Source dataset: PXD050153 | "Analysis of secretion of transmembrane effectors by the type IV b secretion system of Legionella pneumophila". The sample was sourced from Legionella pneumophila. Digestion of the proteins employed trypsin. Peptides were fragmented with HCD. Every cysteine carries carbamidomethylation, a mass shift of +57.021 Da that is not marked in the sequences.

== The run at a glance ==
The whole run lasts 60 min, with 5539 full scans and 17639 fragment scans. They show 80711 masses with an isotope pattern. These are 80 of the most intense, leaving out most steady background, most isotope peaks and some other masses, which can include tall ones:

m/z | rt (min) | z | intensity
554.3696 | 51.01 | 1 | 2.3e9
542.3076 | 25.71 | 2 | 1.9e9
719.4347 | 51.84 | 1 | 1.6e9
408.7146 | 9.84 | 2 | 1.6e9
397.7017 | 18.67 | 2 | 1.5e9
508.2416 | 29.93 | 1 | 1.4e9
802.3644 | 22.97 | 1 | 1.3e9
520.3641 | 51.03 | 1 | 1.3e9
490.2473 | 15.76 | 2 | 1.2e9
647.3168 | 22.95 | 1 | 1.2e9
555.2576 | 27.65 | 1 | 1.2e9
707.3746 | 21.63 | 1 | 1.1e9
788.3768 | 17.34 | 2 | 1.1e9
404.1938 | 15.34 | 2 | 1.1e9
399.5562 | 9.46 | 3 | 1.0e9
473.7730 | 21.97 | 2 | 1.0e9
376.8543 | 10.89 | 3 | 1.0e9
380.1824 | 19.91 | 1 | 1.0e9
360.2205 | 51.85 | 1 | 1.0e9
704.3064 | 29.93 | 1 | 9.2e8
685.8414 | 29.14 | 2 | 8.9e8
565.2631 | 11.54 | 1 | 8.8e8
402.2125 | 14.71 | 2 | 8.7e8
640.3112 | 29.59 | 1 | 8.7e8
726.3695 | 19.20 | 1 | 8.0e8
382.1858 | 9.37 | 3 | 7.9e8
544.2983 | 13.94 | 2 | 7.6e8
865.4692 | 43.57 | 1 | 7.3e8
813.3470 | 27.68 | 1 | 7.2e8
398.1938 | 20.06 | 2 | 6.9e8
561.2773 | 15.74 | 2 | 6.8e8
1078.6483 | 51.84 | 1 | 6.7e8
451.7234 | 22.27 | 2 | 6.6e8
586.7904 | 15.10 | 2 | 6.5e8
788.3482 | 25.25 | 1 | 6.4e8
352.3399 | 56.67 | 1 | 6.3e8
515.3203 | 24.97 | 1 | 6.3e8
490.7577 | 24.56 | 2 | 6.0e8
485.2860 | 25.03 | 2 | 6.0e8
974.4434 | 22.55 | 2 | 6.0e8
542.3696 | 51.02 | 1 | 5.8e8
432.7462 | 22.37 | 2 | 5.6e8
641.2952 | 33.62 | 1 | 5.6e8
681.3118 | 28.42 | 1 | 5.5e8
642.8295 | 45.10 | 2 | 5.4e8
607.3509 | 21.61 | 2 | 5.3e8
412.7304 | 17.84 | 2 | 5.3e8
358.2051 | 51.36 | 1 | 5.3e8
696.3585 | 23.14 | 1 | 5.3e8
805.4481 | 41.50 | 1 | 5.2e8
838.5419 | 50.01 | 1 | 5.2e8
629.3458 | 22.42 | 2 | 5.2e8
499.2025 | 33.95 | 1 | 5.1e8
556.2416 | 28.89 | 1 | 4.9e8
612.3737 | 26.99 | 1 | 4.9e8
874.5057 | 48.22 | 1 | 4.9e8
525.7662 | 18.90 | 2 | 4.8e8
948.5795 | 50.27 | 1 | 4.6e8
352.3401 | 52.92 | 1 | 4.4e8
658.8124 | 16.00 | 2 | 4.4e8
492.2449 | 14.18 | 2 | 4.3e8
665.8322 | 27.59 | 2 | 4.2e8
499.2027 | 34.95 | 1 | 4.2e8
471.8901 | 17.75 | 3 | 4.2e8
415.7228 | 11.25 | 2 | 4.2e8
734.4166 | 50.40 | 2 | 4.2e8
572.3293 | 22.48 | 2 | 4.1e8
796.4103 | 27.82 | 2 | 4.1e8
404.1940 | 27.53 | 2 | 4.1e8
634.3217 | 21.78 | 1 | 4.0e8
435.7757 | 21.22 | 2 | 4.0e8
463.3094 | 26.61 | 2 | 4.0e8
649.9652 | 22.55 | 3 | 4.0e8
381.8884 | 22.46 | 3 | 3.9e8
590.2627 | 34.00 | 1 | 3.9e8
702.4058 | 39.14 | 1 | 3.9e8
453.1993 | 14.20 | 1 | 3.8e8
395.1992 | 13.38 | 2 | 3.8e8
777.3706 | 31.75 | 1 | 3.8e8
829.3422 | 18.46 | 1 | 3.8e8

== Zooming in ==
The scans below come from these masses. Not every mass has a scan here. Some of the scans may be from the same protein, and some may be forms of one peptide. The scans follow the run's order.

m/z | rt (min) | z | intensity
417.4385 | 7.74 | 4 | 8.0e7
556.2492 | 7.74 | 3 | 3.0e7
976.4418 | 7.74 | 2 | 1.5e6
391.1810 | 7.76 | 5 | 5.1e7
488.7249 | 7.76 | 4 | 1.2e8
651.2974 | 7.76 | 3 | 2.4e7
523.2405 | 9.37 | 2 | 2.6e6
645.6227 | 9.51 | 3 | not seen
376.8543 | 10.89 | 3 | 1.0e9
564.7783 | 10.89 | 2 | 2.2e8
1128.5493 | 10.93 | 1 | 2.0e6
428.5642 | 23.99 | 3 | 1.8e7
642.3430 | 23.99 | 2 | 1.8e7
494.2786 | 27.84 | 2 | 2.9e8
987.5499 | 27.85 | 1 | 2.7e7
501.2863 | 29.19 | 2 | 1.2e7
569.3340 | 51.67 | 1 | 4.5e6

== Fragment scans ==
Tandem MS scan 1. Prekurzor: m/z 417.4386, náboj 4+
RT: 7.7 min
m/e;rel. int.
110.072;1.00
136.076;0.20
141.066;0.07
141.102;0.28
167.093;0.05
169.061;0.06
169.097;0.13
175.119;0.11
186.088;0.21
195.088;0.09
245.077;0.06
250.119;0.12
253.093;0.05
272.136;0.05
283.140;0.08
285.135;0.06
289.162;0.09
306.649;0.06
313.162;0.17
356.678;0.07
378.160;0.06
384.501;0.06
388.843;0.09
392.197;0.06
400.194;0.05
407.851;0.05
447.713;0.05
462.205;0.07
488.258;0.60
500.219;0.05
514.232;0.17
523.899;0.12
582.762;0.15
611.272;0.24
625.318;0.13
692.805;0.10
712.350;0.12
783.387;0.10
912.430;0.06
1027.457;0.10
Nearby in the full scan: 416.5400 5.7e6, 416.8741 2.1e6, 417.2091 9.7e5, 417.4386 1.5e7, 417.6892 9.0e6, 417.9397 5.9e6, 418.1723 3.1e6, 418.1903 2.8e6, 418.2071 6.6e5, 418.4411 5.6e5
Explained peaks: 175.119 is y1 +R, 289.162 is y2 +N, 488.258 is y4 +AQ, 625.318 is y5 +H, 313.162 is y5(2+), 712.350 is y6 +S, 356.678 is y6(2+), 783.387 is y7 +A, 392.197 is y7(2+), 912.430 is y8 +E, 1027.457 is y9 +D, 514.232 is y9(2+), 582.762 is y10(2+) +H, 388.843 is y10(3+), 611.272 is y11(2+) +G, 407.851 is y11(3+), 692.805 is y12(2+) +Y, 462.205 is y12(3+), 500.219 is y13(3+) +N, 523.899 is y14(3+) +A, 169.097 is b2 +PA, 283.140 is b3 +N, 378.160 is b7(2+), 272.136 is y2-NH3, 400.194 is y3-NH3, 447.713 is y8-H2O(2+), 141.102 is a2, 167.093 is GH-CO internal, 186.088 is AN internal, 195.088 is GH internal, 245.077 is DE internal, 253.093 is HD internal, 110.072 is immonium H, 136.076 is immonium Y
Best hit: PANYGHDEASHAQNR - secure, 99%
From: Peptidoglycan-associated lipoprotein (pal, P26493)

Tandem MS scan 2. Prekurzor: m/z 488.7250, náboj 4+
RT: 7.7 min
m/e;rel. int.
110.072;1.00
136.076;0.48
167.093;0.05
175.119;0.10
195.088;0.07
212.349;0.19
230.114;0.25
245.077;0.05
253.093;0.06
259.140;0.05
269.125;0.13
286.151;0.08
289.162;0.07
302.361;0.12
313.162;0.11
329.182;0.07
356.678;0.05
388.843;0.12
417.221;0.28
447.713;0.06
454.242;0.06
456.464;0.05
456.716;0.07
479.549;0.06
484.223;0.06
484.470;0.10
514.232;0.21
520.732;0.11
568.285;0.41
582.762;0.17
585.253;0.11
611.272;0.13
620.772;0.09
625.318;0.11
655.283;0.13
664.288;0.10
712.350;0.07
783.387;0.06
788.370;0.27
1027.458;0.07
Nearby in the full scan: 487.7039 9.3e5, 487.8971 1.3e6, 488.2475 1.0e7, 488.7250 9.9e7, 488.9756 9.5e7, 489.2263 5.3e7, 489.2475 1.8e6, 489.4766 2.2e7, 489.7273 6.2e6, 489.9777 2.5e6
Relative to scan 1, this peptide measures about 285.15 Da heavier. Recurring here: that scan's y6, y6(2+), y7, y9, y9(2+), y10(2+), y10(3+) and y11(2+). Shifted by that mass, divided by the ion's charge: that scan's b2 to 454.242 (b4 here), b3 to 568.285 (b5 here), b7(2+) to 520.732 (b9(2+) here).
Explained peaks: 175.119 is y1 +R, 289.162 is y2 +N, 417.221 is y3 +Q, 625.318 is y5 +HA, 313.162 is y5(2+), 712.350 is y6 +S, 356.678 is y6(2+), 783.387 is y7 +A, 456.716 is y8(2+) +E, 1027.458 is y9 +D, 514.232 is y9(2+), 582.762 is y10(2+) +H, 388.843 is y10(3+), 611.272 is y11(2+) +G, 456.464 is y16(4+), 286.151 is b2 +ER, 454.242 is b4 +PA, 568.285 is b5 +N, 788.370 is b7 +YG, 520.732 is b9(2+) +HD, 585.253 is b10(2+) +E, 620.772 is b11(2+) +A, 664.288 is b12(2+) +S, 447.713 is y8-H2O(2+), 269.125 is b2-NH3, 655.283 is b12-H2O(2+), 484.223 is p-H2O(4+), 484.470 is p-NH3(4+), 167.093 is GH-CO internal, 195.088 is GH internal, 245.077 is DE internal, 253.093 is HD internal, 110.072 is immonium H, 136.076 is immonium Y
Best hit: ERPANYGHDEASHAQNR - secure, 99%
From: Peptidoglycan-associated lipoprotein (pal, P26493)

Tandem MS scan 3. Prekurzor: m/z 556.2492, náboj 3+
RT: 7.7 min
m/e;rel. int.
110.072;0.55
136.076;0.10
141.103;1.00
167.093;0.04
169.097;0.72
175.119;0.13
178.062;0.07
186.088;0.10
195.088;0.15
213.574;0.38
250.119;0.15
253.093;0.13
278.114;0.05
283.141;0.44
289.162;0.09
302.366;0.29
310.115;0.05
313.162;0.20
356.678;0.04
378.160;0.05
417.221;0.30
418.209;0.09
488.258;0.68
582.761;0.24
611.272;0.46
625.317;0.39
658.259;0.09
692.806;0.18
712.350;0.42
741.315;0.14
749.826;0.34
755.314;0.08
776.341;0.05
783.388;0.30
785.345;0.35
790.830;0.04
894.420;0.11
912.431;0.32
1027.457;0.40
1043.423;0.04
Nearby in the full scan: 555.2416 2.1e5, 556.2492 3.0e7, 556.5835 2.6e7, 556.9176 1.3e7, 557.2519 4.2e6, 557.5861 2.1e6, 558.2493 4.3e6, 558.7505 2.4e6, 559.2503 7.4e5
Same neutral mass as scan 1, at another charge and at about the same time. The peaks in common include scan 1's y6, y6(2+), y7, y8, y9, y10(2+), y11(2+) and y12(2+).
Explained peaks: 175.119 is y1 +R, 289.162 is y2 +N, 417.221 is y3 +Q, 488.258 is y4 +A, 625.317 is y5 +H, 313.162 is y5(2+), 712.350 is y6 +S, 356.678 is y6(2+), 783.388 is y7 +A, 912.431 is y8 +E, 1027.457 is y9 +D, 582.761 is y10(2+) +H, 611.272 is y11(2+) +G, 692.806 is y12(2+) +Y, 749.826 is y13(2+) +N, 785.345 is y14(2+) +A, 169.097 is b2 +PA, 283.141 is b3 +N, 755.314 is b7, 378.160 is b7(2+), 894.420 is y8-H2O, 741.315 is y13-NH3(2+), 776.341 is y14-H2O(2+), 141.103 is a2, 167.093 is GH-CO internal, 186.088 is AN internal, 195.088 is GH internal, 250.119 is NY-CO internal, 253.093 is HD internal, 278.114 is NY internal, 310.115 is GHD internal, 110.072 is immonium H, 136.076 is immonium Y
Best hit: PANYGHDEASHAQNR - secure, 99%
From: Peptidoglycan-associated lipoprotein (pal, P26493)

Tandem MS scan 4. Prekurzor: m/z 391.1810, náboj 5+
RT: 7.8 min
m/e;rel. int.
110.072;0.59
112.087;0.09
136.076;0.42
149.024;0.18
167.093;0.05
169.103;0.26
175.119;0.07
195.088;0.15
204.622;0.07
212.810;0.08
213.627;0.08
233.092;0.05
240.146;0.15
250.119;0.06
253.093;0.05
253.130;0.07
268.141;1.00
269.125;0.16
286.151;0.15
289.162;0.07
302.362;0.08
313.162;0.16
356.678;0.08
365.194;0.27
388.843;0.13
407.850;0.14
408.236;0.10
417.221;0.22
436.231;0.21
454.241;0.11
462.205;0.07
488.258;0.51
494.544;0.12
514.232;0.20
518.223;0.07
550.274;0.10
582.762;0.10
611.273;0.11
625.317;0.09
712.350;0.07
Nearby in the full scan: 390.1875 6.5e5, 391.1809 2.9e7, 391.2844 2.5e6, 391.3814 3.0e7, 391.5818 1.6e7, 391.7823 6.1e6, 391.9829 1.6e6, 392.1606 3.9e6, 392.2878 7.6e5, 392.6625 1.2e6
The same neutral mass as scan 2, in a different charge state and at about the same time. Shared peaks include that scan's y5, y5(2+), y6, y6(2+), y9(2+), y10(2+), y10(3+) and y11(2+).
Explained peaks: 175.119 is y1 +R, 289.162 is y2 +N, 417.221 is y3 +Q, 488.258 is y4 +A, 625.317 is y5 +H, 313.162 is y5(2+), 712.350 is y6 +S, 356.678 is y6(2+), 514.232 is y9(2+) +DEA, 582.762 is y10(2+) +H, 388.843 is y10(3+), 611.273 is y11(2+) +G, 407.850 is y11(3+), 462.205 is y12(3+) +Y, 286.151 is b2 +ER, 454.241 is b4 +PA, 268.141 is b2-H2O, 269.125 is b2-NH3, 365.194 is b3-H2O, 436.231 is b4-H2O, 550.274 is b5-H2O, 167.093 is GH-CO internal, 195.088 is GH internal, 253.093 is HD internal, 110.072 is immonium H, 112.087 is immonium R-NH3, 136.076 is immonium Y
Best hit: ERPANYGHDEASHAQNR - secure, 99%
From: Peptidoglycan-associated lipoprotein (pal, P26493)

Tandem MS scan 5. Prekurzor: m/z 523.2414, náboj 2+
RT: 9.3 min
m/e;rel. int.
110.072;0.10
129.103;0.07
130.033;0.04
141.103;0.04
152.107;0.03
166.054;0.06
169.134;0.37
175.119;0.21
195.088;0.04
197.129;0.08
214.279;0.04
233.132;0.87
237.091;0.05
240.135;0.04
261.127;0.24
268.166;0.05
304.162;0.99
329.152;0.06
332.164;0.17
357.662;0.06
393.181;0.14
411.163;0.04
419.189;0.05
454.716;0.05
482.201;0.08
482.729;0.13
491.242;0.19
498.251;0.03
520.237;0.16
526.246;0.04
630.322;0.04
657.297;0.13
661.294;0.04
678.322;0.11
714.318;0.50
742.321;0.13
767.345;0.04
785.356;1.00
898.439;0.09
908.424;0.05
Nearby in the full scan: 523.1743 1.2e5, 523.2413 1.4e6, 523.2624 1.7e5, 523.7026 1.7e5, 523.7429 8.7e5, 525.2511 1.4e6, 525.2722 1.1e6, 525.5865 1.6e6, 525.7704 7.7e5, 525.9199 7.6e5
Explained peaks: 175.119 is y1 +R, 304.162 is y2 +E, 419.189 is y3 +D, 520.237 is y4 +T, 657.297 is y5 +H, 329.152 is y5(2+), 714.318 is y6 +G, 357.662 is y6(2+), 785.356 is y7 +A, 393.181 is y7(2+), 898.439 is y8 +I, 261.127 is b2 +M(ox)I, 332.164 is b3 +A, 526.246 is b5 +GH, 742.321 is b7 +TD, 767.345 is y7-H2O, 197.129 is b2-CH4SO, 268.166 is b3-CH4SO, 678.322 is b7-CH4SO, 233.132 is a2, 498.251 is a5, 491.242 is p-CH4SO(2+), 195.088 is GH internal, 411.163 is GHTD internal, 110.072 is immonium H
Best hit: M(ox)IAGHTDER - secure, 99%
From: Peptidoglycan-associated lipoprotein (pal, P26493)

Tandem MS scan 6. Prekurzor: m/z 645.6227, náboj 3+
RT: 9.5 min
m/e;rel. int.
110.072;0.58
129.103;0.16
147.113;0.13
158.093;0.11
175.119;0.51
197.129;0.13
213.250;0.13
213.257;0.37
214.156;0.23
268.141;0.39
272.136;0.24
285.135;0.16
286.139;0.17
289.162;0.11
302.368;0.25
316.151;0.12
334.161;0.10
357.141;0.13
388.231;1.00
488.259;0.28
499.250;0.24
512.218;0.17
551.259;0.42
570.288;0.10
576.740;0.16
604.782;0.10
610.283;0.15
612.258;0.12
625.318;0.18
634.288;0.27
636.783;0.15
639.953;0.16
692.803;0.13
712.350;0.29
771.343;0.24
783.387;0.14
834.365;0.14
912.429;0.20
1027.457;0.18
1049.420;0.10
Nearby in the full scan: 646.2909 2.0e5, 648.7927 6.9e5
Compared with scan 4, the neutral mass is about 17.02 Da lighter. Recurring here: scan 4's y1, y2, y4, y5 and y6.
Explained peaks: 175.119 is y1 +R, 289.162 is y2 +N, 488.259 is y4 +AQ, 625.318 is y5 +H, 712.350 is y6 +S, 783.387 is y7 +A, 912.429 is y8 +E, 1027.457 is y9 +D, 692.803 is y12(2+) +YGH, 551.259 is b5, 771.343 is b7 +YG, 512.218 is b9(2+) +HD, 576.740 is b10(2+) +E, 612.258 is b11(2+) +A, 158.093 is y1-NH3, 272.136 is y2-NH3, 268.141 is b2-H2O, 639.953 is p-NH3(3+), 110.072 is immonium H
Best hit: ERPAN(-nh3)YGHDEASHAQNR - favoured, 70%
From: Peptidoglycan-associated lipoprotein (pal, P26493), if the peptide is right

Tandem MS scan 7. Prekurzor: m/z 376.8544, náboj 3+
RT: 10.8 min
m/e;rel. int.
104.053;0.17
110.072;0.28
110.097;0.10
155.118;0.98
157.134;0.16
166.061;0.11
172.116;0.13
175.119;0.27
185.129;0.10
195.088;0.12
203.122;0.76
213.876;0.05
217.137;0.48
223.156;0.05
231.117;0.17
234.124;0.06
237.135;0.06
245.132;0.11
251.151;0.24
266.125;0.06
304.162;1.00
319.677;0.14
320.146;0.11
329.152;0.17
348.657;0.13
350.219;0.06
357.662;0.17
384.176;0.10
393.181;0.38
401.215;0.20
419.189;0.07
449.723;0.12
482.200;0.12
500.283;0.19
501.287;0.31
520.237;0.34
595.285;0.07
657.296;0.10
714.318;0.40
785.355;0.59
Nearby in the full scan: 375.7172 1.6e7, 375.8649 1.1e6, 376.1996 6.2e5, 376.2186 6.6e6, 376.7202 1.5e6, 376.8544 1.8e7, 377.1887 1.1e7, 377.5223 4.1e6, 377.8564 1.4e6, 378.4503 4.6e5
Against scan 5, the neutral mass is about 83.07 Da heavier. The peaks in common include that scan's y3, y4, y5, y5(2+), y6, y6(2+), y7 and y7(2+).
Explained peaks: 175.119 is y1 +R, 304.162 is y2 +E, 419.189 is y3 +D, 520.237 is y4 +T, 657.296 is y5 +H, 329.152 is y5(2+), 714.318 is y6 +G, 357.662 is y6(2+), 785.355 is y7 +A, 393.181 is y7(2+), 449.723 is y8(2+) +I, 231.117 is b2 +VM, 320.146 is y5-H2O(2+), 348.657 is y6-H2O(2+), 384.176 is y7-H2O(2+), 203.122 is a2, 157.134 is IA-CO internal, 185.129 is IA internal, 195.088 is GH internal, 217.137 is MI-CO internal, 245.132 is MI internal, 266.125 is AGH internal, 104.053 is immonium M, 110.072 is immonium H
Best hit: VMIAGHTDER - secure, 99%
From: Peptidoglycan-associated lipoprotein (pal, P26493)

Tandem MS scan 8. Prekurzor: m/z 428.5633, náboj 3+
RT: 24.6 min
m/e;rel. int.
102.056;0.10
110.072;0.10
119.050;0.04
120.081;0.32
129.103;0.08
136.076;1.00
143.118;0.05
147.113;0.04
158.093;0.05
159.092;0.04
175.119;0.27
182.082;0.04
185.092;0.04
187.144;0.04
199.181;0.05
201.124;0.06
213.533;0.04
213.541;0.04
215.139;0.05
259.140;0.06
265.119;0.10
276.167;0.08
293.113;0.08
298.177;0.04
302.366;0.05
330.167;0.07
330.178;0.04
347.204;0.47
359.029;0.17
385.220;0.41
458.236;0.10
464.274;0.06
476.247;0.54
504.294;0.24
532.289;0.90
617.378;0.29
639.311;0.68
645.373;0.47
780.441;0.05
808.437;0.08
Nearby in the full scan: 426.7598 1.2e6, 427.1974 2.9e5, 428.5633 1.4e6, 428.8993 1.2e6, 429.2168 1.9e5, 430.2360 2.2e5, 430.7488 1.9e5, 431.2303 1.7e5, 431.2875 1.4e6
Explained peaks: 175.119 is y1 +R, 276.167 is y2 +T, 347.204 is y3 +A, 476.247 is y4 +E, 639.311 is y5 +Y, 385.220 is b3 +RVE, 532.289 is b4 +F, 645.373 is b5 +I, 808.437 is b6 +Y, 158.093 is y1-NH3, 259.140 is y2-NH3, 330.178 is y3-NH3, 458.236 is y4-H2O, 504.294 is a4, 617.378 is a5, 780.441 is a6, 265.119 is YE-CO internal, 293.113 is YE internal, 102.056 is immonium E, 120.081 is immonium F, 136.076 is immonium Y
Best hit: RVEFIYEATR - secure, 99%
From: Peptidoglycan-associated lipoprotein (pal, P26493)

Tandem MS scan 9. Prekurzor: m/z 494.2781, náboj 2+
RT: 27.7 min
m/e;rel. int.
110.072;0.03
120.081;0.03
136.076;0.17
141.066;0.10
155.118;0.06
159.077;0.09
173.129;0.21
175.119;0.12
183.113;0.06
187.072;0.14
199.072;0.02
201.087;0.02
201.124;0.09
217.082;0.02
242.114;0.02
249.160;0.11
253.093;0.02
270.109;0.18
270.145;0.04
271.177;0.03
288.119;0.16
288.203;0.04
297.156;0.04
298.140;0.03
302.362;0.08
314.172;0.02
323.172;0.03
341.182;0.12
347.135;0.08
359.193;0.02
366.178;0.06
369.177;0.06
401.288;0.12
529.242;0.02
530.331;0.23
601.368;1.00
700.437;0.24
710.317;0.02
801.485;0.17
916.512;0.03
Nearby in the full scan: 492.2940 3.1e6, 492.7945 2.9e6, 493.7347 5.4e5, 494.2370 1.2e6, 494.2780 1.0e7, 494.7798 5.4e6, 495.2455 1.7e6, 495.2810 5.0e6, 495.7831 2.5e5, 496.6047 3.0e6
Explained peaks: 175.119 is y1 +R, 288.203 is y2 +L, 401.288 is y3 +I, 530.331 is y4 +E, 601.368 is y5 +A, 700.437 is y6 +V, 801.485 is y7 +T, 916.512 is y8 +D, 187.072 is b2 +AD, 288.119 is b3 +T, 271.177 is y2-NH3, 270.109 is b3-H2O, 369.177 is b4-H2O, 159.077 is a2, 173.129 is TV-CO internal, 183.113 is TV-H2O internal, 199.072 is DT-H2O internal, 201.087 is AE internal, 201.124 is TV internal, 217.082 is DT internal, 314.172 is AEI internal
Best hit: ADTVAEILR - secure, 99%
From: Peptidoglycan-associated lipoprotein (pal, P26493)

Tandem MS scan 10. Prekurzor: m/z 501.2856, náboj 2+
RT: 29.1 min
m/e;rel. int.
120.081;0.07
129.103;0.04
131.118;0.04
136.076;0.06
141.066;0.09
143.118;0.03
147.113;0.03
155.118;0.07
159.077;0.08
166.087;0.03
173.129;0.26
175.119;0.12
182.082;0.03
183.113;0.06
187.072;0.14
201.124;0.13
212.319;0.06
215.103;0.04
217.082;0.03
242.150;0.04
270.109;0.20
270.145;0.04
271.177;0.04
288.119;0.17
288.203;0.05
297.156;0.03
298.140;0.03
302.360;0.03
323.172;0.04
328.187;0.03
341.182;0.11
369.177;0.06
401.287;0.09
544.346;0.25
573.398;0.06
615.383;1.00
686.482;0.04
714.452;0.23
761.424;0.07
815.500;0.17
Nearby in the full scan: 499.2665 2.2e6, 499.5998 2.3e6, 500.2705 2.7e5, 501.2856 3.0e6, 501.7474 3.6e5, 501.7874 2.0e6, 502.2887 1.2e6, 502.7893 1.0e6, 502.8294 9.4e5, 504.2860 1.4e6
Against scan 9, the neutral mass is about 14.01 Da heavier. Shared peaks include that scan's b2, b3, y1, y2 and y3. Shifted by that mass: scan 9's y4 to 544.346, y5 to 615.383, y6 to 714.452, y7 to 815.500.
Explained peaks: 175.119 is y1 +R, 288.203 is y2 +L, 401.287 is y3 +I, 544.346 is y4 +E(me), 615.383 is y5 +A, 714.452 is y6 +V, 815.500 is y7 +T, 187.072 is b2 +AD, 288.119 is b3 +T, 271.177 is y2-NH3, 270.109 is b3-H2O, 369.177 is b4-H2O, 159.077 is a2, 173.129 is TV-CO internal, 183.113 is TV-H2O internal, 201.124 is TV internal, 215.103 is AE(me) internal, 217.082 is DT internal, 328.187 is AE(me)I internal
Best hit: ADTVAE(me)ILR - probable, 90%
From: Peptidoglycan-associated lipoprotein (pal, P26493)

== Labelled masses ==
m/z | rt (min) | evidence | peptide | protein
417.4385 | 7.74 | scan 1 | PANYGHDEASHAQNR | pal
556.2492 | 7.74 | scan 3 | PANYGHDEASHAQNR | pal
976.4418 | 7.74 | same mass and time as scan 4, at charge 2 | ERPANYGHDEASHAQNR | pal
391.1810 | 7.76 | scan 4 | ERPANYGHDEASHAQNR | pal
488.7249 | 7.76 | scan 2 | ERPANYGHDEASHAQNR | pal
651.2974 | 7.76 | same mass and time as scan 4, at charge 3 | ERPANYGHDEASHAQNR | pal
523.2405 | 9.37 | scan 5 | M(ox)IAGHTDER | pal
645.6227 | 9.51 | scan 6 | ERPAN(-nh3)YGHDEASHAQNR (uncertain) | pal, if the peptide is right
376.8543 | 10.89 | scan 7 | VMIAGHTDER | pal
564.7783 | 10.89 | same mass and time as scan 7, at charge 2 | VMIAGHTDER | pal
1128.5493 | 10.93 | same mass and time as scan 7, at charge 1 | VMIAGHTDER | pal
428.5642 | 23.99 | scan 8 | RVEFIYEATR | pal
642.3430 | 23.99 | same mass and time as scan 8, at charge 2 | RVEFIYEATR | pal
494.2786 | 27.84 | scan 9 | ADTVAEILR | pal
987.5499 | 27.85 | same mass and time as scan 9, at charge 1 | ADTVAEILR | pal
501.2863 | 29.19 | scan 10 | ADTVAE(me)ILR | pal
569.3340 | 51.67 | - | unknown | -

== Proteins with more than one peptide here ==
- Scans 1, 2, 3, 4, 5, 7, 8, 9 and 10: 6 peptides of Peptidoglycan-associated lipoprotein (pal, P26493). These scans cover residues 102-111, 125-133 and 150-176 of its 176 residues. Scan 6 may belong here too.